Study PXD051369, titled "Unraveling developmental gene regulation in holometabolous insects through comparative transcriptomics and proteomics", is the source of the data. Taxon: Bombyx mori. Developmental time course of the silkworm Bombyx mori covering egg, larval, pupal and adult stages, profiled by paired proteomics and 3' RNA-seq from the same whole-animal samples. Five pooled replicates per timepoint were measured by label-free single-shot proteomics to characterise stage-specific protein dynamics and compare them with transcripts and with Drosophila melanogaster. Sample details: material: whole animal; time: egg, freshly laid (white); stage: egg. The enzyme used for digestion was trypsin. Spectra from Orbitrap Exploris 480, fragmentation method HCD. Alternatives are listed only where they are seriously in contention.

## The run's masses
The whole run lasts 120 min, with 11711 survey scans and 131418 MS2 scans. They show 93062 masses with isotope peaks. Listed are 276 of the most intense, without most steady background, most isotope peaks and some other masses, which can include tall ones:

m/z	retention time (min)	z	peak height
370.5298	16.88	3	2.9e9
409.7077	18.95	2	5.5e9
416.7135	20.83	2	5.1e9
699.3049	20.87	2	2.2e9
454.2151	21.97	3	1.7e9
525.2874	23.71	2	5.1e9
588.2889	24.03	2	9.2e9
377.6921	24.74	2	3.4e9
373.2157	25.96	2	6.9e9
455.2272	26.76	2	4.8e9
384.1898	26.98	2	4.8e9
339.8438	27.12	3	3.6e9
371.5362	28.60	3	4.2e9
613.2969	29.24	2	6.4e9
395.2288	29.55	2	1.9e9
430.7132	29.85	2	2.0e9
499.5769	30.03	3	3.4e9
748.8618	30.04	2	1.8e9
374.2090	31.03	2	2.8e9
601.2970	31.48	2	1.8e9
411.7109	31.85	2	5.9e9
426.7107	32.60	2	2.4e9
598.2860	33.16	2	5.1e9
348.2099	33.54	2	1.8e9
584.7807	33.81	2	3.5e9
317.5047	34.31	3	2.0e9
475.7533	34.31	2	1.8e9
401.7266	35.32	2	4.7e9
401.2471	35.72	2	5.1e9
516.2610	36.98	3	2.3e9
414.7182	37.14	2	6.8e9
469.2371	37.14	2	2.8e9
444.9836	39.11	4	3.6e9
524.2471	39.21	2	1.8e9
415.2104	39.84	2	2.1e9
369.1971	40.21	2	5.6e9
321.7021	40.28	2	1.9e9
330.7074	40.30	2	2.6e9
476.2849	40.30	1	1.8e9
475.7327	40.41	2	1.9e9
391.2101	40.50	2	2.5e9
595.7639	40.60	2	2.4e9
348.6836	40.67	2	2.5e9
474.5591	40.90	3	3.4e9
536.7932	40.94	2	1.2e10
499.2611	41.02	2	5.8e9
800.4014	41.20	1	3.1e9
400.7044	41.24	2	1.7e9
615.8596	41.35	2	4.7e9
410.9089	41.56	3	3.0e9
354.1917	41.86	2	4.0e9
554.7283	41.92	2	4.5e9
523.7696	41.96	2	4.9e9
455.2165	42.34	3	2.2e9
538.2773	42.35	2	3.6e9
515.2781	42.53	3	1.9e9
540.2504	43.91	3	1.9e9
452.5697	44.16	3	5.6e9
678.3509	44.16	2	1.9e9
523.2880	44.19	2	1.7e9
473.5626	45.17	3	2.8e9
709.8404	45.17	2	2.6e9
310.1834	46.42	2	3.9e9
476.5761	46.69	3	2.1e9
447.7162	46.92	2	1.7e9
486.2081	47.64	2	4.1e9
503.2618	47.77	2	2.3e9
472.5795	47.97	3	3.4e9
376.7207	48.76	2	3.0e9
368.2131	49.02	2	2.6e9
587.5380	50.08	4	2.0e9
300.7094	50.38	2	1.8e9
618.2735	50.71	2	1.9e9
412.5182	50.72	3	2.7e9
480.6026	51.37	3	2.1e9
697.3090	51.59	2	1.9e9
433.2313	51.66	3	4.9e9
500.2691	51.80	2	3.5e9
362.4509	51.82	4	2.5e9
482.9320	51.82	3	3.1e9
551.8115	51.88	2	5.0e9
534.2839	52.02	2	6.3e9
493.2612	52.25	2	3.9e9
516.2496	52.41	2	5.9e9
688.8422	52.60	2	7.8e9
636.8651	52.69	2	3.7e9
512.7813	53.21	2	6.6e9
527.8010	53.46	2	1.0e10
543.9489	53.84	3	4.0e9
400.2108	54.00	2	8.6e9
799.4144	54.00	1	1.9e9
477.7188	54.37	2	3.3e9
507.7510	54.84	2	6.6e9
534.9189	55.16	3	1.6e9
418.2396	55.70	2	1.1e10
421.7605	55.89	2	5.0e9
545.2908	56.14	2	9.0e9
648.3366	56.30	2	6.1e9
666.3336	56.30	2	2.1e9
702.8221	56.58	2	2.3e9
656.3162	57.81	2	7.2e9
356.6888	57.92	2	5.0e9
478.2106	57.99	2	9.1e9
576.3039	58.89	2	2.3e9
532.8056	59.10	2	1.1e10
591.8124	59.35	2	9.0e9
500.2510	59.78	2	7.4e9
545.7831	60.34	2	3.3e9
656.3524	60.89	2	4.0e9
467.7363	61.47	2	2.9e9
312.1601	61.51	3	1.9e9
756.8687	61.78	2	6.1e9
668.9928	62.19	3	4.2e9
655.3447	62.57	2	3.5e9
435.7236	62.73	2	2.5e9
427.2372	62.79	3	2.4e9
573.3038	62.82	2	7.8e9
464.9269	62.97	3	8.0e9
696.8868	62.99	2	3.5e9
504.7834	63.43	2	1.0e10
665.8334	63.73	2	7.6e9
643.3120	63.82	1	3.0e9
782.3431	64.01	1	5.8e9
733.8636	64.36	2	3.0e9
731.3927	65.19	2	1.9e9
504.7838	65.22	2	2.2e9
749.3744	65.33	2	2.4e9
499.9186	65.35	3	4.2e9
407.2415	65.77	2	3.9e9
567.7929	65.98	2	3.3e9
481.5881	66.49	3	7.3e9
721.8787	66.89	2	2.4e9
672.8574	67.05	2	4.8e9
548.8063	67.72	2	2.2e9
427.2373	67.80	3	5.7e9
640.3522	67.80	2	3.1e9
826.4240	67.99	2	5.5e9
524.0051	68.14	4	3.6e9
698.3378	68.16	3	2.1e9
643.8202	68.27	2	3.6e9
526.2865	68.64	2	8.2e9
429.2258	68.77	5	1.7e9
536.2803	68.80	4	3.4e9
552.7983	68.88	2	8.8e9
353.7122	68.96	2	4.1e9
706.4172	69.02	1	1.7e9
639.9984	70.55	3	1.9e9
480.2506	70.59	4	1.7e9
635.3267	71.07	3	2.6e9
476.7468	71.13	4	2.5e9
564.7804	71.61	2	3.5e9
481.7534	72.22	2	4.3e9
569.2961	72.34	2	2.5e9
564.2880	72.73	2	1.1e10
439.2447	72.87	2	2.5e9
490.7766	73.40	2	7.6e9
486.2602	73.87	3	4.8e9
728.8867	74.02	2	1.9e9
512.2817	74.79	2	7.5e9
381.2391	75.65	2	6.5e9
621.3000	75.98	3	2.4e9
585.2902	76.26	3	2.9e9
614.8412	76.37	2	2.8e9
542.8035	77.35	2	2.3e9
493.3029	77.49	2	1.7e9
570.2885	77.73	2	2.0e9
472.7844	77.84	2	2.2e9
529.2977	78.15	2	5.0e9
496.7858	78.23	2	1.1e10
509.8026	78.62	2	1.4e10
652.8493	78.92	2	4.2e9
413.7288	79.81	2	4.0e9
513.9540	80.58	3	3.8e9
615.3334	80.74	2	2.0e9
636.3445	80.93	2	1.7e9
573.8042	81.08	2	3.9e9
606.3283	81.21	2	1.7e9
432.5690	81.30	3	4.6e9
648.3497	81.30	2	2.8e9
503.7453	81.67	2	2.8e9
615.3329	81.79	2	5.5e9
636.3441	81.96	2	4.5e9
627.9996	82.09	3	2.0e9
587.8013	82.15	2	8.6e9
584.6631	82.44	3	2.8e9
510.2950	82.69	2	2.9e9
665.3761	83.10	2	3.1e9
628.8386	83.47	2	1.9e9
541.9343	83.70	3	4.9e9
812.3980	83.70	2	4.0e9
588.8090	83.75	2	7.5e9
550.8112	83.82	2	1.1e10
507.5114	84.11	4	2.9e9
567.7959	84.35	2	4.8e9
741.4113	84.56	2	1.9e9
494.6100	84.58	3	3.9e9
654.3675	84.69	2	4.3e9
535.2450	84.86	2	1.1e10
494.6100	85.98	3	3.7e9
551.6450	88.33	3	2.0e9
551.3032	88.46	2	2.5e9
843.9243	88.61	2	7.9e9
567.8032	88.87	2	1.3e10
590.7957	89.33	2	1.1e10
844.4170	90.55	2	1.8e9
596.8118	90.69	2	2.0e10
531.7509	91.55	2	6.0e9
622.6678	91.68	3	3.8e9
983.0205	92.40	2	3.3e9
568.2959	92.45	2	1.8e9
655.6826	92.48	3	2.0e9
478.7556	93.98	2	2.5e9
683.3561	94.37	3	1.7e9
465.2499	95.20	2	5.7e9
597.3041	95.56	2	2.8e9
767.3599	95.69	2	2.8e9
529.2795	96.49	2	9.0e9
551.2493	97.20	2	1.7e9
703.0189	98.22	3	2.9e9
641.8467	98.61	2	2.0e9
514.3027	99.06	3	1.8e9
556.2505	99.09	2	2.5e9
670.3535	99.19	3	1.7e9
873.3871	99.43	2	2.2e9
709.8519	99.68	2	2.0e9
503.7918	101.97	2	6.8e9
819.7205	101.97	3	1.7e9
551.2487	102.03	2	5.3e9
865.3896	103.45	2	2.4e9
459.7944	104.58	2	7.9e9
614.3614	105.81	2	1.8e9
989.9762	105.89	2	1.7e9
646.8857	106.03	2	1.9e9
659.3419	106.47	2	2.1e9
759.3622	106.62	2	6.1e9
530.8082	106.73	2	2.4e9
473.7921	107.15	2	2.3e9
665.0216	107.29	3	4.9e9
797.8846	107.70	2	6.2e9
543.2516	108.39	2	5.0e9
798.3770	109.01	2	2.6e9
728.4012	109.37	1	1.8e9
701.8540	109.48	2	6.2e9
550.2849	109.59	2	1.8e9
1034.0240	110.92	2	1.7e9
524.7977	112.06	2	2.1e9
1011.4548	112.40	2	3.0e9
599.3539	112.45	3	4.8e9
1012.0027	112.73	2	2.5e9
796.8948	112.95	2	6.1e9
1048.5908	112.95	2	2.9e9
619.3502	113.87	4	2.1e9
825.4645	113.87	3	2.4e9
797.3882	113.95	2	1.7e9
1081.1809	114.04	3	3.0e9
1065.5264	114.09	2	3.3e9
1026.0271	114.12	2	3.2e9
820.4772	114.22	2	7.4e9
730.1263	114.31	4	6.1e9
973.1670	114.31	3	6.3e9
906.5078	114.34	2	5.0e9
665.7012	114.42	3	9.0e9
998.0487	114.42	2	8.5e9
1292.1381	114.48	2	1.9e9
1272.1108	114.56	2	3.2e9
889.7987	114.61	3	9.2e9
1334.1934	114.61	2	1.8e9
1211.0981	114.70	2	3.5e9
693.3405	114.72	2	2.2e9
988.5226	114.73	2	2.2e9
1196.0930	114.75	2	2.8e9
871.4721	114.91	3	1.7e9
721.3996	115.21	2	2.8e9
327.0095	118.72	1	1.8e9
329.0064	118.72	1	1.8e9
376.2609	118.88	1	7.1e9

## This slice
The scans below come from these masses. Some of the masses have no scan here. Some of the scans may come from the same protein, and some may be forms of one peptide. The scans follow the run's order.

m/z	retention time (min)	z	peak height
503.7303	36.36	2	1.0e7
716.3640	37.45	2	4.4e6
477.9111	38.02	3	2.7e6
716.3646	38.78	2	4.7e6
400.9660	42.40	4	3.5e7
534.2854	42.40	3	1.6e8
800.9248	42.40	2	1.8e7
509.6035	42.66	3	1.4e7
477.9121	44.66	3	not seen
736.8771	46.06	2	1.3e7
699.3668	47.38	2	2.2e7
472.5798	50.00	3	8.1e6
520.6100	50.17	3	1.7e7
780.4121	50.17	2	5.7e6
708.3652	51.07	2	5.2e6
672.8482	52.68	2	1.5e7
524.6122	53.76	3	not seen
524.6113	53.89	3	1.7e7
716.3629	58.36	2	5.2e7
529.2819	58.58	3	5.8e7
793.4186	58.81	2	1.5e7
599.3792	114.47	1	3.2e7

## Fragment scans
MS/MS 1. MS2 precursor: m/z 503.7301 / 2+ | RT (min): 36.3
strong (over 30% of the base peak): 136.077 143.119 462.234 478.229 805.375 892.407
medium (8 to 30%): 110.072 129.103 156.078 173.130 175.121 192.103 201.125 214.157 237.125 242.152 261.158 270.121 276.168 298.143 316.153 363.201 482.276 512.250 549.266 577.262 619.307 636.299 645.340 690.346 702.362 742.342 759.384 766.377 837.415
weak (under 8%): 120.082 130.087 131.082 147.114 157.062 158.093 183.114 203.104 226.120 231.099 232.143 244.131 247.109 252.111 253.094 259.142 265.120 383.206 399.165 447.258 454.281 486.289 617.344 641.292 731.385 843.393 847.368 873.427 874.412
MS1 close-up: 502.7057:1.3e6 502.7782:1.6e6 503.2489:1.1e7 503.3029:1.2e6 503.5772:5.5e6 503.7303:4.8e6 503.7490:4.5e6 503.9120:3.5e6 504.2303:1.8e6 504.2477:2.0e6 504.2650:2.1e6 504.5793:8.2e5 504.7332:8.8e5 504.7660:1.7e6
Ion assignments:
| m/z | ion |
|---|---|
| 156.078 | y1+ |
| 270.121 | y2+ |
| 399.165 | y3+ |
| 512.250 | y4+ |
| 641.292 | y5+ |
| 742.342 | y6+ |
| 843.393 | y7+ |
| 265.120 | b2+ |
| 252.111 | y2-H2O+ |
| 253.094 | y2-NH3+ |
| 247.109 | b2-H2O+ |
| 237.125 | a2+ |
| 110.072 | Imm-H |
| 136.077 | Imm-Y |
Candidate sequences:
- YTTELENH (prob. 98%)

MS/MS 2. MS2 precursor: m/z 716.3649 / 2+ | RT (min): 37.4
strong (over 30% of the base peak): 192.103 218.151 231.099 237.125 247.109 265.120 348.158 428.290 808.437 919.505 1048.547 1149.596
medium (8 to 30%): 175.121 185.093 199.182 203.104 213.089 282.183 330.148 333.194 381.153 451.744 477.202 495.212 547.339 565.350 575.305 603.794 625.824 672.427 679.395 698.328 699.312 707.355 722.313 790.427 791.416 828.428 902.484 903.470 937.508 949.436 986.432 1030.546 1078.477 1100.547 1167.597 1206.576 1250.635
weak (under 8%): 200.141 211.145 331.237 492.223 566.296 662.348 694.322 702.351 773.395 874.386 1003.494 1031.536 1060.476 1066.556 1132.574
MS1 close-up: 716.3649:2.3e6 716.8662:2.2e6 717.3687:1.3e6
Ion assignments: nothing assigned
Candidate sequences: no reliable match

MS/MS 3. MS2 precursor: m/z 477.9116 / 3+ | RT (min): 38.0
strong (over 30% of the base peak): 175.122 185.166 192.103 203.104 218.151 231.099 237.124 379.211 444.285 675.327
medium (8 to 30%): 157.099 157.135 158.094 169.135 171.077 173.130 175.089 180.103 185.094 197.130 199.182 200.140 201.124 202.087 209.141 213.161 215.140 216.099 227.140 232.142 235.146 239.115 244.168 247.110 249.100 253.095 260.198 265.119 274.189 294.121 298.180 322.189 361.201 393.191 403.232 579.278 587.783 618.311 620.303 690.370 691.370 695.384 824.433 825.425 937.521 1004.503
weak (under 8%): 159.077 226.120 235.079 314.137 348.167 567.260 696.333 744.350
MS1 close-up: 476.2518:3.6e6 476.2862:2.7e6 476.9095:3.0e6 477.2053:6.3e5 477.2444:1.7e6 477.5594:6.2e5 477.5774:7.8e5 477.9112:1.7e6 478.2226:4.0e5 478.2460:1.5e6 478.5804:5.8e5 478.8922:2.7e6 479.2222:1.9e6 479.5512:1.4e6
Compared with scan 1, this peptide measures about 425.27 Da heavier. Recurring here: scan 1's b2+. Moved by the same mass: scan 1's y2+ to 695.384 (y6+ here), y3+ to 824.433 (y7+ here), y4+ to 937.521 (y8+ here).
Ion assignments:
| m/z | ion |
|---|---|
| 218.151 | y2+ |
| 444.285 | y4+ |
| 695.384 | y6+ |
| 824.433 | y7+ |
| 937.521 | y8+ |
| 265.119 | b2+ |
| 200.140 | y2-H2O+ |
| 201.124 | y2-NH3+ |
| 247.110 | b2-H2O+ |
| 237.124 | a2+ |
Candidate sequences:
- YTTELENHP[+15.9949]LAK (prob. 70%)

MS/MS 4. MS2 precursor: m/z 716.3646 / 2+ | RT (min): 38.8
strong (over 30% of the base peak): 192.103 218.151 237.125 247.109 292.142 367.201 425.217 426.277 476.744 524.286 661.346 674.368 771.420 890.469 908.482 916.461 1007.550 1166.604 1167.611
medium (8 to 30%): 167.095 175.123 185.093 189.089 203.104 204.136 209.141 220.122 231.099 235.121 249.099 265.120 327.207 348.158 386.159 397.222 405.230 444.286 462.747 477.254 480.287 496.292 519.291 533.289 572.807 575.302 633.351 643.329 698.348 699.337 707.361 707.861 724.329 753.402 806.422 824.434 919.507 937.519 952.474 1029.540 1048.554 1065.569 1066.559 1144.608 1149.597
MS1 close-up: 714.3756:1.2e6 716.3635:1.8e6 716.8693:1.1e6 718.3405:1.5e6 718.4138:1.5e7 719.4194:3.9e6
Against scan 1, the neutral mass is about 425.27 Da heavier. Shared peaks include scan 1's b2+. Moved by the same mass: scan 1's y3+ to 824.434 (y7+ here), y4+ to 937.519 (y8+ here), y5+ to 1066.559 (y9+ here), y6+ to 1167.611 (y10+ here).
Ion assignments:
| m/z | ion |
|---|---|
| 218.151 | y2+ |
| 444.286 | y4+ |
| 824.434 | y7+ |
| 937.519 | y8+ |
| 1066.559 | y9+ |
| 1167.611 | y10+ |
| 265.120 | b2+ |
| 426.277 | y4-H2O+ |
| 806.422 | y7-H2O+ |
| 919.507 | y8-H2O+ |
| 1048.554 | y9-H2O+ |
| 1149.597 | y10-H2O+ |
| 575.302 | y10-H2O++ |
| 247.109 | b2-H2O+ |
| 348.158 | b3-H2O+ |
| 237.125 | a2+ |
| 707.361 | prec-H2O++ |
| 707.861 | prec-H2O++ isotope |
Candidate sequences:
- YTTELENHP[+15.9949]LAK (prob. 55%)

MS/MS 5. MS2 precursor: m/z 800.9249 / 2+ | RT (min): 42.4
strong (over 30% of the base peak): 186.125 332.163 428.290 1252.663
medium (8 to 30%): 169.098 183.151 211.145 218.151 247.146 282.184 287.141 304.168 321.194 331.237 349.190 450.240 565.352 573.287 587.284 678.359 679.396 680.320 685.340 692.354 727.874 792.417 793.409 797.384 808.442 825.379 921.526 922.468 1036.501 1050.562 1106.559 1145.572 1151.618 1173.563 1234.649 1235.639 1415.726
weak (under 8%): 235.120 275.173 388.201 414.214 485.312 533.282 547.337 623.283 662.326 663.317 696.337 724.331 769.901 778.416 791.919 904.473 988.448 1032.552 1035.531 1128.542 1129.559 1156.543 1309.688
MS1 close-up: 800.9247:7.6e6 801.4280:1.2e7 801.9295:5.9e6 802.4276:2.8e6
Ion assignments:
| m/z | ion |
|---|---|
| 218.151 | y2+ |
| 331.237 | y3+ |
| 428.290 | y4+ |
| 565.352 | y5+ |
| 679.396 | y6+ |
| 808.442 | y7+ |
| 921.526 | y8+ |
| 1050.562 | y9+ |
| 1151.618 | y10+ |
| 1252.663 | y11+ |
| 1415.726 | y12+ |
| 186.125 | b1+ |
| 349.190 | b2+ |
| 450.240 | b3+ |
| 793.409 | b6+ |
| 922.468 | b7+ |
| 1036.501 | b8+ |
| 1173.563 | b9+ |
| 587.284 | b9++ |
| 692.354 | b11++ |
| 727.874 | b12++ |
| 1032.552 | y9-H2O+ |
| 1234.649 | y11-H2O+ |
| 1235.639 | y11-NH3+ |
| 332.163 | b2-NH3+ |
| 533.282 | b4-H2O+ |
| 662.326 | b5-H2O+ |
| 388.201 | b6-H2O++ |
| 1156.543 | b9-NH3+ |
| 321.194 | a2+ |
| 1145.572 | a9+ |
| 791.919 | prec-H2O++ |
| 792.417 | prec-NH3++ |
| 183.151 | internal-PL-CO |
| 211.145 | internal-PL |
| 235.120 | internal-HP |
| 282.184 | internal-PLA |
Candidate sequences:
- [+57.0215]-KYTTELENHPLAK (prob. 65%)
- K[+57.0215]YTTELENHPLAK (prob. 25%)
Too few site-determining ions to place the modification firmly.

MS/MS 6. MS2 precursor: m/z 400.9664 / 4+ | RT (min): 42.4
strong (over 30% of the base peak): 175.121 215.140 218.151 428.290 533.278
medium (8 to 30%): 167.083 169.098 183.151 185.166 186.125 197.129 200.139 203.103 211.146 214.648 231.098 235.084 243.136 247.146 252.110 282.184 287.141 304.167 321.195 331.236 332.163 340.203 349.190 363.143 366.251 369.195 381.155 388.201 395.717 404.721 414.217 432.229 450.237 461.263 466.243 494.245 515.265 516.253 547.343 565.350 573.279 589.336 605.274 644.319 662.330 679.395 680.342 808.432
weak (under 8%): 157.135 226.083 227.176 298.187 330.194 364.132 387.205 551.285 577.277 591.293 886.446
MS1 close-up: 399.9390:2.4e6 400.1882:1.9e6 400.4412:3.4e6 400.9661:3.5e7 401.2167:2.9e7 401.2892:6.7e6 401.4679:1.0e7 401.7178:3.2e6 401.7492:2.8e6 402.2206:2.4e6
Ion assignments:
| m/z | ion |
|---|---|
| 218.151 | y2+ |
| 331.236 | y3+ |
| 428.290 | y4+ |
| 214.648 | y4++ |
| 565.350 | y5+ |
| 679.395 | y6+ |
| 340.203 | y6++ |
| 808.432 | y7+ |
| 404.721 | y7++ |
| 461.263 | y8++ |
| 186.125 | b1+ |
| 349.190 | b2+ |
| 450.237 | b3+ |
| 551.285 | b4+ |
| 200.139 | y2-H2O+ |
| 395.717 | y7-H2O++ |
| 332.163 | b2-NH3+ |
| 432.229 | b3-H2O+ |
| 533.278 | b4-H2O+ |
| 388.201 | b6-H2O++ |
| 321.195 | a2+ |
| 183.151 | internal-PL-CO |
| 203.103 | internal-TT |
| 211.146 | internal-PL |
| 215.140 | internal-EL-CO |
| 231.098 | internal-TE |
| 243.136 | internal-EL |
| 252.110 | internal-NH |
| 282.184 | internal-PLA |
| 363.143 | internal-ENH-H2O |
| 381.155 | internal-ENH |
Candidate sequences:
- [+57.0215]-KYTTELENHPLAK (prob. 55%)
- K[+57.0215]YTTELENHPLAK (prob. 35%)
Too few site-determining ions to place the modification firmly.

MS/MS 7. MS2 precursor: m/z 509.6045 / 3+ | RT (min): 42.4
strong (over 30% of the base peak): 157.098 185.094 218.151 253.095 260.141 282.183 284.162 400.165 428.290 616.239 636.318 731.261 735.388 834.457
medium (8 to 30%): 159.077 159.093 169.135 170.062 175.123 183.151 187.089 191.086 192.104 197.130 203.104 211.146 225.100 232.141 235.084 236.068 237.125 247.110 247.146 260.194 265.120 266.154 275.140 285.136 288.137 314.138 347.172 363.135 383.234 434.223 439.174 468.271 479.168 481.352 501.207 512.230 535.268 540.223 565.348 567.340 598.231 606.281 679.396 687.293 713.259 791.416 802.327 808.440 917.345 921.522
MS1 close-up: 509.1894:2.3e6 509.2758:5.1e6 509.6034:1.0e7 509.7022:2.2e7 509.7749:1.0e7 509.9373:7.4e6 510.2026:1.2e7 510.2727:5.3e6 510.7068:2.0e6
Ion assignments: nothing assigned
Candidate sequences: no confident match

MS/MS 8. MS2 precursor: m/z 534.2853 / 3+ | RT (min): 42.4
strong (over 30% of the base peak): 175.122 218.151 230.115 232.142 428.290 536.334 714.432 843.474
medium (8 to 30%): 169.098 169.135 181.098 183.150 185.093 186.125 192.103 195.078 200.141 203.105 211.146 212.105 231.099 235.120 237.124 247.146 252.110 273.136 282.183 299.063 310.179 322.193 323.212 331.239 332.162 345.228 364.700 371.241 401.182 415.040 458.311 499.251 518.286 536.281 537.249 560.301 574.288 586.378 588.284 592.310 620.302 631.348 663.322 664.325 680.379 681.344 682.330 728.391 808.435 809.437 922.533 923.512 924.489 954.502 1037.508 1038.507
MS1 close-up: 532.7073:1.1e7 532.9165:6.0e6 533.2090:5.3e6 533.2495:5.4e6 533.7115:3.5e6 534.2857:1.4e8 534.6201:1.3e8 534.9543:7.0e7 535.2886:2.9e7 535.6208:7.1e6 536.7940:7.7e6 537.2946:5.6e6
Ion assignments:
| m/z | ion |
|---|---|
| 218.151 | y2+ |
| 331.239 | y3+ |
| 428.290 | y4+ |
| 808.435 | y7+ |
| 200.141 | y2-H2O+ |
| 332.162 | b2-NH3+ |
Candidate sequences:
- K[+57.0215]YTTELENHPLAK (prob. 35%)
- [+57.0215]-KYTTELENHPLAK (prob. 5%)
Too few site-determining ions to place the modification firmly.

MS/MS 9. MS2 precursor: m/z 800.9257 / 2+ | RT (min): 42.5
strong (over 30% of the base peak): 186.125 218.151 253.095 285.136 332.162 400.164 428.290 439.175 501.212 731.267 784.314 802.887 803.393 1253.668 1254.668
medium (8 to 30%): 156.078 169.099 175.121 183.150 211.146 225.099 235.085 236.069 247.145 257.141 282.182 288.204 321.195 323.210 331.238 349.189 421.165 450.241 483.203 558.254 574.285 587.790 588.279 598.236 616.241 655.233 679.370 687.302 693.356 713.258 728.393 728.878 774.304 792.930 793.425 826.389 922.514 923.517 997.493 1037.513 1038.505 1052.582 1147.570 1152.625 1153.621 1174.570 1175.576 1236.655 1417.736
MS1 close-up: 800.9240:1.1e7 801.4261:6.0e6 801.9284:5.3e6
Ion assignments:
| m/z | ion |
|---|---|
| 218.151 | y2+ |
| 331.238 | y3+ |
| 428.290 | y4+ |
| 349.189 | b2+ |
| 450.241 | b3+ |
| 332.162 | b2-NH3+ |
| 321.195 | a2+ |
Candidate sequences:
- K[+57.0215]YTTELENHPLAK (prob. 90%)

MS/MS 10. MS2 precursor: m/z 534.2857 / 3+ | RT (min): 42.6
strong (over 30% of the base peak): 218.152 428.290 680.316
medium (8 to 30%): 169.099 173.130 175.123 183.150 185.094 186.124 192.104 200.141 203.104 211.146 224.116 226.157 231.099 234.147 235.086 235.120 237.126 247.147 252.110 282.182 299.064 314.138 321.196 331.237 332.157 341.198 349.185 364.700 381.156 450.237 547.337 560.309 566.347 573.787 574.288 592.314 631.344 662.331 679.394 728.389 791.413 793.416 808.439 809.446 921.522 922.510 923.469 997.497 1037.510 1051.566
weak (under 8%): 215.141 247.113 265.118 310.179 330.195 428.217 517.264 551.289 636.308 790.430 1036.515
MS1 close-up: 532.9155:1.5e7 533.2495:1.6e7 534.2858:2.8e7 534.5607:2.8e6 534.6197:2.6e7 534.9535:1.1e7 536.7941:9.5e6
The same neutral mass as scan 9, in a different charge state and at about the same time. Shared peaks include scan 9's b2+, b3+, y2+, y3+ and y4+.
Ion assignments:
| m/z | ion |
|---|---|
| 218.152 | y2+ |
| 331.237 | y3+ |
| 428.290 | y4+ |
| 679.394 | y6+ |
| 808.439 | y7+ |
| 921.522 | y8+ |
| 349.185 | b2+ |
| 450.237 | b3+ |
| 551.289 | b4+ |
| 793.416 | b6+ |
| 1036.515 | b8+ |
| 200.141 | y2-H2O+ |
| 790.430 | y7-H2O+ |
| 791.413 | y7-NH3+ |
| 321.196 | a2+ |
| 282.182 | internal-PLA |
| 381.156 | internal-ENH |
Candidate sequences:
- K[+57.0215]YTTELENHPLAK (prob. 55%)
- [+57.0215]-KYTTELENHPLAK (prob. 35%)
Too few site-determining ions to place the modification firmly.

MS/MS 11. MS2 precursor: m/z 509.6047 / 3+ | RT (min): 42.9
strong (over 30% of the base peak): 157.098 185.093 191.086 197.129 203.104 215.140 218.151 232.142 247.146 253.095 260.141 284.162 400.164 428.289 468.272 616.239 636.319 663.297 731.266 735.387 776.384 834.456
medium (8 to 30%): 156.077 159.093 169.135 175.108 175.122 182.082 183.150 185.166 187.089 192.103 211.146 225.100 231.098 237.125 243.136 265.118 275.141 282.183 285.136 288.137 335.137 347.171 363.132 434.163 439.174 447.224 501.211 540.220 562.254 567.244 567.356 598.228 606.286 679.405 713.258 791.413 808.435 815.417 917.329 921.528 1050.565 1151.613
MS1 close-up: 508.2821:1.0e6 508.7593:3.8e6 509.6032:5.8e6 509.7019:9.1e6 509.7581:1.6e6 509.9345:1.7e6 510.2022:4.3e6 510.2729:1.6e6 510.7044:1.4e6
Ion assignments: nothing assigned
Candidate sequences: no confident match

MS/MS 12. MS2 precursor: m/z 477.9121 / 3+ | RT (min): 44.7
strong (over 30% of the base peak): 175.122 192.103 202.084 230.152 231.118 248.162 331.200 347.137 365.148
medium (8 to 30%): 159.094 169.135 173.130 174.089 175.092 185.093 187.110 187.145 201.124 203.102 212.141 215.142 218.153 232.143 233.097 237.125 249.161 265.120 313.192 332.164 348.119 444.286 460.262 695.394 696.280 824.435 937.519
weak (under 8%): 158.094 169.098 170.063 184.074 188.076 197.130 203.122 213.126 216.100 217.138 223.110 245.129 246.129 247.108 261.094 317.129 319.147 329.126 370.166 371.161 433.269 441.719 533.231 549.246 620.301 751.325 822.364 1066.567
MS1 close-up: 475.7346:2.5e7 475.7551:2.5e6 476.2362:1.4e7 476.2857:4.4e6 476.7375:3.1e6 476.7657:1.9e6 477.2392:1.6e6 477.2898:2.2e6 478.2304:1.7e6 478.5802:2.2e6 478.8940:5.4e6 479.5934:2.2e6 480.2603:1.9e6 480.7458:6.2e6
Ion assignments:
| m/z | ion |
|---|---|
| 218.153 | y2+ |
| 444.286 | y4+ |
| 695.394 | y6+ |
| 824.435 | y7+ |
| 937.519 | y8+ |
| 1066.567 | y9+ |
| 265.120 | b2+ |
| 201.124 | y2-NH3+ |
| 460.262 | y8-H2O++ |
| 247.108 | b2-H2O+ |
| 237.125 | a2+ |
Candidate sequences:
- YTTELENHP[+15.9949]LAK (prob. 40%)

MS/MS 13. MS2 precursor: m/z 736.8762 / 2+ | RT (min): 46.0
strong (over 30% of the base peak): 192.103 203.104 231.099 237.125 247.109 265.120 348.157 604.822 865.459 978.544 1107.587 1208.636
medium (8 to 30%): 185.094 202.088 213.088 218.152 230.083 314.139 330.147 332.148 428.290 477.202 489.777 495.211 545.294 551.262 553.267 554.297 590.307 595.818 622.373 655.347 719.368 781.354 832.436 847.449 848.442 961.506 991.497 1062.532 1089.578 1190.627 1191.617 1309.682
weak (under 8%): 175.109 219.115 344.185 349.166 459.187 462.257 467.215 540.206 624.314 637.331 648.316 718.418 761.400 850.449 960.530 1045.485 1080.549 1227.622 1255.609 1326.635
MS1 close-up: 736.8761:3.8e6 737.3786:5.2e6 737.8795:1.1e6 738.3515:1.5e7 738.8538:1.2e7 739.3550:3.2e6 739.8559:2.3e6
Compared with scan 1, this peptide measures about 466.29 Da heavier. Recurring here: scan 1's b2+. Shifted by that mass: that scan's y1+ to 622.373 (y5+ here), y3+ to 865.459 (y7+ here), y4+ to 978.544 (y8+ here), y5+ to 1107.587 (y9+ here), y6+ to 1208.636 (y10+ here).
Ion assignments:
| m/z | ion |
|---|---|
| 218.152 | y2+ |
| 428.290 | y4+ |
| 622.373 | y5+ |
| 865.459 | y7+ |
| 978.544 | y8+ |
| 489.777 | y8++ |
| 1107.587 | y9+ |
| 554.297 | y9++ |
| 1208.636 | y10+ |
| 604.822 | y10++ |
| 1309.682 | y11+ |
| 655.347 | y11++ |
| 265.120 | b2+ |
| 495.211 | b4+ |
| 1255.609 | b10+ |
| 1326.635 | b11+ |
| 847.449 | y7-H2O+ |
| 960.530 | y8-H2O+ |
| 1089.578 | y9-H2O+ |
| 545.294 | y9-H2O++ |
| 1190.627 | y10-H2O+ |
| 1191.617 | y10-NH3+ |
| 595.818 | y10-H2O++ |
| 247.109 | b2-H2O+ |
| 348.157 | b3-H2O+ |
| 477.202 | b4-H2O+ |
| 237.125 | a2+ |
| 467.215 | a4+ |
| 175.109 | internal-TT-CO |
| 185.094 | internal-TT-H2O |
| 203.104 | internal-TT |
| 213.088 | internal-TE-H2O |
| 231.099 | internal-TE |
| 314.139 | internal-TTE-H2O |
| 332.148 | internal-TTE |
| 344.185 | internal-TEL |
| 551.262 | internal-LENH[+57.0215] |
Candidate sequences:
- YTTELENH[+57.0215]PLAK (prob. 75%)

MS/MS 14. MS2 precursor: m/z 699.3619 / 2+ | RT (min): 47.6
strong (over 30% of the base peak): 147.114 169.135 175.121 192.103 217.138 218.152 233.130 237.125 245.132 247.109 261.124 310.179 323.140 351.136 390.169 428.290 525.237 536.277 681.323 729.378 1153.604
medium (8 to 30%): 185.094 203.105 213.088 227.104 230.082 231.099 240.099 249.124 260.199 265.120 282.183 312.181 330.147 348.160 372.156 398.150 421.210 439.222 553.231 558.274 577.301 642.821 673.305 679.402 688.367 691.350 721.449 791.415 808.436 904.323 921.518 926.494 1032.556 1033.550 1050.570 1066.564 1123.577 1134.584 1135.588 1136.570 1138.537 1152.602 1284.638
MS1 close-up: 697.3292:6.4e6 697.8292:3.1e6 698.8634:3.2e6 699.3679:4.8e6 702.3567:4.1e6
Ion assignments:
| m/z | ion |
|---|---|
| 147.114 | y1+ |
| 218.152 | y2+ |
| 428.290 | y4+ |
| 679.402 | y6+ |
| 808.436 | y7+ |
| 921.518 | y8+ |
| 1050.570 | y9+ |
| 265.120 | b2+ |
| 348.160 | b3+ |
| 791.415 | y7-NH3+ |
| 1032.556 | y9-H2O+ |
| 1033.550 | y9-NH3+ |
| 247.109 | b2-H2O+ |
| 330.147 | b3-H2O+ |
| 525.237 | b9-H2O++ |
| 237.125 | a2+ |
| 282.183 | internal-PLA |
Candidate sequences:
- YTT[-18.0106]ELENHPLAK (prob. 65%)
- YT[-18.0106]TELENHPLAK (prob. 20%)
Too few site-determining ions to place the modification firmly.

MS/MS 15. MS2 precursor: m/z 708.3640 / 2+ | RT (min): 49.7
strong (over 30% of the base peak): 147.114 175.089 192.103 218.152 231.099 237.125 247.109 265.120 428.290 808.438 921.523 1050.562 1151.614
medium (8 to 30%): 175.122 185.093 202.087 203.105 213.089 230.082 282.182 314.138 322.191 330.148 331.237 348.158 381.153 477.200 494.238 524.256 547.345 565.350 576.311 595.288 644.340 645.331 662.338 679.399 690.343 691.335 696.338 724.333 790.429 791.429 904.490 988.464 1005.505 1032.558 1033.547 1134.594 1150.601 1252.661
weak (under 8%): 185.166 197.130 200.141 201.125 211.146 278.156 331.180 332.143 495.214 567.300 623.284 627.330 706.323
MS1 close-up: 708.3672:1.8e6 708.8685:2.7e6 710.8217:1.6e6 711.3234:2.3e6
Against scan 9, this peptide measures about 185.12 Da lighter. Shared peaks include that scan's y2+, y3+ and y4+. Shifted by that mass: scan 9's b3+ to 265.120 (b2+ here).
Ion assignments:
| m/z | ion |
|---|---|
| 147.114 | y1+ |
| 218.152 | y2+ |
| 331.237 | y3+ |
| 428.290 | y4+ |
| 565.350 | y5+ |
| 679.399 | y6+ |
| 808.438 | y7+ |
| 921.523 | y8+ |
| 1050.562 | y9+ |
| 1151.614 | y10+ |
| 576.311 | y10++ |
| 1252.661 | y11+ |
| 265.120 | b2+ |
| 495.214 | b4+ |
| 200.141 | y2-H2O+ |
| 201.125 | y2-NH3+ |
| 790.429 | y7-H2O+ |
| 904.490 | y8-NH3+ |
| 1032.558 | y9-H2O+ |
| 1033.547 | y9-NH3+ |
| 1134.594 | y10-NH3+ |
| 567.300 | y10-H2O++ |
| 247.109 | b2-H2O+ |
| 348.158 | b3-H2O+ |
| 477.200 | b4-H2O+ |
| 237.125 | a2+ |
| 185.093 | internal-TT-H2O |
| 203.105 | internal-TT |
| 211.146 | internal-PL |
| 213.089 | internal-TE-H2O |
| 231.099 | internal-TE |
| 282.182 | internal-PLA |
| 381.153 | internal-ENH |
| 494.238 | internal-LENH |
Candidate sequences:
- YTTELENHPLAK (prob. 99%)

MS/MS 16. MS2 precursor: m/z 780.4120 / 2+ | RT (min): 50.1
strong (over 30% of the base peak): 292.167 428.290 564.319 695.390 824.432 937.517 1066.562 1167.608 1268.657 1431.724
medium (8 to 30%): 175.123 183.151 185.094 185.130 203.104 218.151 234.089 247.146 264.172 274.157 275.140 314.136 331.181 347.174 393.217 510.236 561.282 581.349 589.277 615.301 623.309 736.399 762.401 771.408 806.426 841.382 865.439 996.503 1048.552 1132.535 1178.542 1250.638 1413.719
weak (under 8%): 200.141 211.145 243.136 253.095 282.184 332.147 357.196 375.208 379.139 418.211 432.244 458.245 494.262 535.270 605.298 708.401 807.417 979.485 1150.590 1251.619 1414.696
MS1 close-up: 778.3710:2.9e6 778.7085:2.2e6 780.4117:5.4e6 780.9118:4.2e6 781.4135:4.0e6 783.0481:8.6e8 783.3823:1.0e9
Ion assignments:
| m/z | ion |
|---|---|
| 218.151 | y2+ |
| 428.290 | y4+ |
| 581.349 | y5+ |
| 695.390 | y6+ |
| 824.432 | y7+ |
| 937.517 | y8+ |
| 1066.562 | y9+ |
| 1167.608 | y10+ |
| 1268.657 | y11+ |
| 1431.724 | y12+ |
| 292.167 | b2+ |
| 393.217 | b3+ |
| 494.262 | b4+ |
| 623.309 | b5+ |
| 736.399 | b6+ |
| 865.439 | b7+ |
| 979.485 | b8+ |
| 1132.535 | b9+ |
| 615.301 | b10++ |
| 1413.719 | b12+ |
| 200.141 | y2-H2O+ |
| 564.319 | y5-NH3+ |
| 806.426 | y7-H2O+ |
| 1048.552 | y9-H2O+ |
| 1150.590 | y10-NH3+ |
| 1250.638 | y11-H2O+ |
| 1251.619 | y11-NH3+ |
| 1414.696 | y12-NH3+ |
| 274.157 | b2-H2O+ |
| 275.140 | b2-NH3+ |
| 375.208 | b3-H2O+ |
| 605.298 | b5-H2O+ |
| 264.172 | a2+ |
| 708.401 | a6+ |
| 771.408 | prec-H2O++ |
| 183.151 | internal-PL-CO |
| 185.094 | internal-TT-H2O |
| 185.130 | internal-LA |
| 203.104 | internal-TT |
| 211.145 | internal-PL |
| 243.136 | internal-EL |
| 282.184 | internal-PLA |
| 314.136 | internal-TTE-H2O |
| 332.147 | internal-TTE |
| 510.236 | internal-LENH[+15.9949] |
Candidate sequences:
- KYTTELENH[+15.9949]PLAK (prob. 90%)

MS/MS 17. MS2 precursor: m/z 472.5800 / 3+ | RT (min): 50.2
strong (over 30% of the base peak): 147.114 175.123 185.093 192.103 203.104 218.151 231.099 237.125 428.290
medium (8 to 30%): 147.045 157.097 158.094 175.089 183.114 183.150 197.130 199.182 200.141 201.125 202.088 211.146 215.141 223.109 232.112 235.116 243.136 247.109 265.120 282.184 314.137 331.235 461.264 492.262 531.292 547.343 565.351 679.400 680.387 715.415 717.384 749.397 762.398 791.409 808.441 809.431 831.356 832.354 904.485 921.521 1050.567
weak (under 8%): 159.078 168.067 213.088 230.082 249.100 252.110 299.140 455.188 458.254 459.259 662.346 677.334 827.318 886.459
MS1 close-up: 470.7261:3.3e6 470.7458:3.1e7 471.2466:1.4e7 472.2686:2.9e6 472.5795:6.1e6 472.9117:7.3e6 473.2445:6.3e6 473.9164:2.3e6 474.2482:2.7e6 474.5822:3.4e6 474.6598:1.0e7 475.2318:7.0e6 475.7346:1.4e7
The same neutral mass as scan 15, in a different charge state and at about the same time. Recurring here: scan 15's y2+, y3+, y4+, y5+, y6+, y7+, y8+ and y9+.
Ion assignments:
| m/z | ion |
|---|---|
| 147.114 | y1+ |
| 218.151 | y2+ |
| 331.235 | y3+ |
| 428.290 | y4+ |
| 565.351 | y5+ |
| 679.400 | y6+ |
| 808.441 | y7+ |
| 921.521 | y8+ |
| 461.264 | y8++ |
| 1050.567 | y9+ |
| 265.120 | b2+ |
| 200.141 | y2-H2O+ |
| 201.125 | y2-NH3+ |
| 791.409 | y7-NH3+ |
| 904.485 | y8-NH3+ |
| 247.109 | b2-H2O+ |
| 237.125 | a2+ |
| 282.184 | internal-PLA |
Candidate sequences:
- YTTELENHPLAK (prob. 99%)

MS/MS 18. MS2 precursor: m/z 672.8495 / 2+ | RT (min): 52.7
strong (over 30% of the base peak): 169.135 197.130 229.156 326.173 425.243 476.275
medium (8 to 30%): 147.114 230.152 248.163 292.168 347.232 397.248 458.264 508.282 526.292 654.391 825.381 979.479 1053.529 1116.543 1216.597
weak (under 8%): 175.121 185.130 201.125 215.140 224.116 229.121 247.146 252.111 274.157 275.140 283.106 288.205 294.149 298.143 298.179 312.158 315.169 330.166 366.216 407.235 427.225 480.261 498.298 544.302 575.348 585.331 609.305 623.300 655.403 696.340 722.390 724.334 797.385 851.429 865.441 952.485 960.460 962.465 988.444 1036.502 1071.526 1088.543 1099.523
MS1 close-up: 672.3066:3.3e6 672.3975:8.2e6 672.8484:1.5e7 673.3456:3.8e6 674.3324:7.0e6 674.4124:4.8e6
Against scan 16, this peptide measures about 215.12 Da lighter. The peaks in common include that scan's b2+, b7+ and b8+. Moved by the same mass: that scan's y5+ to 366.216 (y3+ here), y6+ to 480.261 (y4+ here), y7+ to 609.305 (y5+ here), y8+ to 722.390 (y6+ here), y9+ to 851.429 (y7+ here).
Ion assignments:
| m/z | ion |
|---|---|
| 229.156 | y2+ |
| 366.216 | y3+ |
| 480.261 | y4+ |
| 609.305 | y5+ |
| 722.390 | y6+ |
| 851.429 | y7+ |
| 952.485 | y8+ |
| 1053.529 | y9+ |
| 1216.597 | y10+ |
| 292.168 | b2+ |
| 312.158 | b5++ |
| 865.441 | b7+ |
| 979.479 | b8+ |
| 1116.543 | b9+ |
| 1036.502 | y9-NH3+ |
| 274.157 | b2-H2O+ |
| 275.140 | b2-NH3+ |
| 962.465 | b8-NH3+ |
| 1099.523 | b9-NH3+ |
| 1088.543 | a9+ |
Candidate sequences:
- KYTTELENHPL (prob. 99%)

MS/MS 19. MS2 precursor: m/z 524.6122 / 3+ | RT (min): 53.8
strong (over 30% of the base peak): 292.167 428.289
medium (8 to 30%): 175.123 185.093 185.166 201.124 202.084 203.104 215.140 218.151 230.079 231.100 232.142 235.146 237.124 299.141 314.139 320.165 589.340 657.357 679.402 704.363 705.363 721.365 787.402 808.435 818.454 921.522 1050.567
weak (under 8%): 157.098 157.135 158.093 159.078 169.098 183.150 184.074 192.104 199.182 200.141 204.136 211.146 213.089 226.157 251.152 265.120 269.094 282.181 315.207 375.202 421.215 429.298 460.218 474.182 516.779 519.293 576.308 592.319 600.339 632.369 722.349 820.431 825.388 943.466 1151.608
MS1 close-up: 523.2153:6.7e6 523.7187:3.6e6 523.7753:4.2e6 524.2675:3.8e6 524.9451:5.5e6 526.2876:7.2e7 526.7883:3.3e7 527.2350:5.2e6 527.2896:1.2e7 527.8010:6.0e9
Compared with scan 9, the neutral mass is about 29.02 Da lighter. The peaks in common include scan 9's y2+ and y4+. Shifted by that mass: scan 9's b2+ to 320.165, b3+ to 421.215.
Ion assignments:
| m/z | ion |
|---|---|
| 218.151 | y2+ |
| 428.289 | y4+ |
| 679.402 | y6+ |
| 808.435 | y7+ |
| 921.522 | y8+ |
| 1050.567 | y9+ |
| 1151.608 | y10+ |
| 576.308 | y10++ |
| 320.165 | b2+ |
| 421.215 | b3+ |
| 200.141 | y2-H2O+ |
| 201.124 | y2-NH3+ |
| 516.779 | y9-H2O++ |
| 704.363 | b12-H2O++ |
| 292.167 | a2+ |
| 282.181 | internal-PLA |
Candidate sequences:
- K[+27.9949]YTTELENHPLAK (prob. 85%)

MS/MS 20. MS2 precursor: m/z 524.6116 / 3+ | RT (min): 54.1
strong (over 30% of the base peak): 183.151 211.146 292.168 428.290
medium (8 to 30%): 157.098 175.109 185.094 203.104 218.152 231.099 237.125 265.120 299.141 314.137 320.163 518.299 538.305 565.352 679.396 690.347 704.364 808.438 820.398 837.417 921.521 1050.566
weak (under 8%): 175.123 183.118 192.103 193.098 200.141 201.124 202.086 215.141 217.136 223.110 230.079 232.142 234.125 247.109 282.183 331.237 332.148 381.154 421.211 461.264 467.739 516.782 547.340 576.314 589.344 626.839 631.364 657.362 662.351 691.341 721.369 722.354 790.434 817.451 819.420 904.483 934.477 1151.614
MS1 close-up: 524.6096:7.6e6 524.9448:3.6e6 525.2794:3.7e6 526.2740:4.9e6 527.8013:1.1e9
The same precursor as scan 19 and at about the same time. Shared peaks include scan 19's y2+, y4+, y6+, y7+, y8+, y9+, y10+ and y10++.
Ion assignments:
| m/z | ion |
|---|---|
| 218.152 | y2+ |
| 331.237 | y3+ |
| 428.290 | y4+ |
| 565.352 | y5+ |
| 679.396 | y6+ |
| 808.438 | y7+ |
| 921.521 | y8+ |
| 461.264 | y8++ |
| 1050.566 | y9+ |
| 1151.614 | y10+ |
| 576.314 | y10++ |
| 626.839 | y11++ |
| 320.163 | b2+ |
| 421.211 | b3+ |
| 200.141 | y2-H2O+ |
| 201.124 | y2-NH3+ |
| 790.434 | y7-H2O+ |
| 516.782 | y9-H2O++ |
| 292.168 | a2+ |
| 175.109 | internal-TT-CO |
| 183.151 | internal-PL-CO |
| 185.094 | internal-TT-H2O |
| 203.104 | internal-TT |
| 211.146 | internal-PL |
| 231.099 | internal-TE |
| 237.125 | internal-YT-CO |
| 247.109 | internal-YT-H2O |
| 265.120 | internal-YT |
| 282.183 | internal-PLA |
| 314.137 | internal-TTE-H2O |
| 332.148 | internal-TTE |
| 381.154 | internal-ENH |
Candidate sequences:
- K[+27.9949]YTTELENHPLAK (prob. 90%)

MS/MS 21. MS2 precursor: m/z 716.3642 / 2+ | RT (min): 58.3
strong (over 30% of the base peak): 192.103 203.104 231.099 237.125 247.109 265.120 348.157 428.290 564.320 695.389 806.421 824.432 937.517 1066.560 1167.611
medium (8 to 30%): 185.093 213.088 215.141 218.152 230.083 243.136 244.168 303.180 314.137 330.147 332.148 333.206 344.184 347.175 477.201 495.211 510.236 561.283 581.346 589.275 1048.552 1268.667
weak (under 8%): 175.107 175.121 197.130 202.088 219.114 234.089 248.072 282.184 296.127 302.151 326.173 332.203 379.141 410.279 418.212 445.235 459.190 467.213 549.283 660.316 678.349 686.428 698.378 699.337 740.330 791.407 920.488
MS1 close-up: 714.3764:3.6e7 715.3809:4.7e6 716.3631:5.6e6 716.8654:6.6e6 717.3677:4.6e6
Compared with scan 17, the neutral mass is about 16.00 Da heavier. The peaks in common include that scan's b2+, y2+ and y4+. Shifted by that mass: that scan's y5+ to 581.346, y6+ to 695.389, y7+ to 824.432, y8+ to 937.517, y9+ to 1066.560.
Ion assignments:
| m/z | ion |
|---|---|
| 218.152 | y2+ |
| 428.290 | y4+ |
| 581.346 | y5+ |
| 695.389 | y6+ |
| 824.432 | y7+ |
| 937.517 | y8+ |
| 1066.560 | y9+ |
| 1167.611 | y10+ |
| 1268.667 | y11+ |
| 265.120 | b2+ |
| 495.211 | b4+ |
| 410.279 | y4-H2O+ |
| 564.320 | y5-NH3+ |
| 806.421 | y7-H2O+ |
| 920.488 | y8-NH3+ |
| 1048.552 | y9-H2O+ |
| 247.109 | b2-H2O+ |
| 348.157 | b3-H2O+ |
| 477.201 | b4-H2O+ |
| 237.125 | a2+ |
| 185.093 | internal-TT-H2O |
| 203.104 | internal-TT |
| 213.088 | internal-TE-H2O |
| 215.141 | internal-EL-CO |
| 231.099 | internal-TE |
| 243.136 | internal-EL |
| 282.184 | internal-PLA |
| 314.137 | internal-TTE-H2O |
| 326.173 | internal-TEL-H2O |
| 332.148 | internal-TTE |
| 344.184 | internal-TEL |
| 445.235 | internal-TTEL |
| 510.236 | internal-LENH[+15.9949] |
Candidate sequences:
- YTTELENH[+15.9949]PLAK (prob. 75%)

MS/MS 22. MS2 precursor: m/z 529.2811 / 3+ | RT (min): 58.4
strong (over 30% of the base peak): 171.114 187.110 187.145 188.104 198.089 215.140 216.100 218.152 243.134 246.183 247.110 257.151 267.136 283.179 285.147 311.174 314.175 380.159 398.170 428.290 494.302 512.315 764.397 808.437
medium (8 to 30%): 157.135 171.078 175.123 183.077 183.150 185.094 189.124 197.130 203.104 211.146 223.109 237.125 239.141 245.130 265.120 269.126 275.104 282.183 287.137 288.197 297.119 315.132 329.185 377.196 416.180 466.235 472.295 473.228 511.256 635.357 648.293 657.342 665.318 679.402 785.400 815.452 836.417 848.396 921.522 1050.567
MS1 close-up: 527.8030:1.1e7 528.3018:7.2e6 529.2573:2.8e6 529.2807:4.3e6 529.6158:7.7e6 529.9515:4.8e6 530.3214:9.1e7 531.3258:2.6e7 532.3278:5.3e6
Against scan 19, this peptide measures about 14.01 Da heavier. The peaks in common include scan 19's y2+, y4+, y7+, y8+ and y9+.
Ion assignments:
| m/z | ion |
|---|---|
| 218.152 | y2+ |
| 428.290 | y4+ |
| 283.179 | y5++ |
| 808.437 | y7+ |
| 921.522 | y8+ |
| 1050.567 | y9+ |
| 171.114 | b1+ |
| 665.318 | b5+ |
| 648.293 | b5-NH3+ |
Candidate sequences:
- [+42.0106]-KYTTELENHPLAK (prob. 50%)
- K[+42.0106]YTTELENHPLAK (prob. 35%)
Too few site-determining ions to place the modification firmly.

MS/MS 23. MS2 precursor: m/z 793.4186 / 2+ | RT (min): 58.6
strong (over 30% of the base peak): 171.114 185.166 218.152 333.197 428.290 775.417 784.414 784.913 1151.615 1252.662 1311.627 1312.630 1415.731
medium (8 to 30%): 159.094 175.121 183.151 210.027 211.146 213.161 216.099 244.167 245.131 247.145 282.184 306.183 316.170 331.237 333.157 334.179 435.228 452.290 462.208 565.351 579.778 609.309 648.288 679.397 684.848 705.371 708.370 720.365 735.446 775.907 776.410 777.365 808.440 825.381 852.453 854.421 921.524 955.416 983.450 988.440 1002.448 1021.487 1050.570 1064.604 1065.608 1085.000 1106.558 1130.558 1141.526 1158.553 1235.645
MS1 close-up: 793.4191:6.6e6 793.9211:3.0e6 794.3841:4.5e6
Against scan 9, the neutral mass is about 15.01 Da lighter. The peaks in common include that scan's y2+, y3+ and y4+. Moved by the same mass: scan 9's b2+ to 334.179, b3+ to 435.228.
Ion assignments:
| m/z | ion |
|---|---|
| 218.152 | y2+ |
| 331.237 | y3+ |
| 428.290 | y4+ |
| 565.351 | y5+ |
| 679.397 | y6+ |
| 808.440 | y7+ |
| 921.524 | y8+ |
| 1050.570 | y9+ |
| 1151.615 | y10+ |
| 1252.662 | y11+ |
| 1415.731 | y12+ |
| 708.370 | y12++ |
| 171.114 | b1+ |
| 334.179 | b2+ |
| 435.228 | b3+ |
| 1021.487 | b8+ |
| 1158.553 | b9+ |
| 579.778 | b9++ |
| 684.848 | b11++ |
| 720.365 | b12++ |
| 1235.645 | y11-NH3+ |
| 316.170 | b2-H2O+ |
| 648.288 | b5-NH3+ |
| 1141.526 | b9-NH3+ |
| 306.183 | a2+ |
| 1130.558 | a9+ |
| 784.414 | prec-H2O++ |
| 784.913 | prec-NH3++ |
| 183.151 | internal-PL-CO |
| 211.146 | internal-PL |
| 282.184 | internal-PLA |
Candidate sequences:
- [+42.0106]-KYTTELENHPLAK (prob. 90%)

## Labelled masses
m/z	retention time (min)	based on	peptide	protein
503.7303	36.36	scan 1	YTTELENH	VG
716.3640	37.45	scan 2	not assigned	-
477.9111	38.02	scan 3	YTTELENHP[+15.9949]LAK (uncertain)	VG, if the peptide is right
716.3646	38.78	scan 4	YTTELENHP[+15.9949]LAK (uncertain)	VG, if the peptide is right
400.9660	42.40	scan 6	[+57.0215]-KYTTELENHPLAK (site uncertain)	VG
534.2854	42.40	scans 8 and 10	K[+57.0215]YTTELENHPLAK (site uncertain)	VG
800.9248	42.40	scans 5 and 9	K[+57.0215]YTTELENHPLAK	VG
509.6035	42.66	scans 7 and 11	not assigned	-
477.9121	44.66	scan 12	YTTELENHP[+15.9949]LAK (only a guess)	VG, if the peptide is right
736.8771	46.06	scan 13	YTTELENH[+57.0215]PLAK (uncertain)	VG, if the peptide is right
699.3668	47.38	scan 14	YTT[-18.0106]ELENHPLAK (site uncertain)	VG
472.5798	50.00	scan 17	YTTELENHPLAK	VG
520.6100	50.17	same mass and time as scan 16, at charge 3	KYTTELENH[+15.9949]PLAK	VG
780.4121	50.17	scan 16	KYTTELENH[+15.9949]PLAK	VG
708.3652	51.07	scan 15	YTTELENHPLAK	VG
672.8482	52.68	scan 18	KYTTELENHPL	VG
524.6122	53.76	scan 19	K[+27.9949]YTTELENHPLAK	VG
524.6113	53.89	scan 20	K[+27.9949]YTTELENHPLAK	VG
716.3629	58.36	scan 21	YTTELENH[+15.9949]PLAK (uncertain)	VG, if the peptide is right
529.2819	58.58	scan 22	[+42.0106]-KYTTELENHPLAK (site uncertain)	VG
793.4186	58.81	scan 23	[+42.0106]-KYTTELENHPLAK	VG
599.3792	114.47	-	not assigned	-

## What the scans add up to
- Scans 1, 5, 6, 9, 10, 14, 15, 16, 17, 18, 19, 20, 22 and 23: 4 peptides of Vitellogenin (VG, Q27309). These scans cover residues 1301-1313 of its 1782 residues. Scans 3, 4, 8, 12, 13 and 21 may belong here too.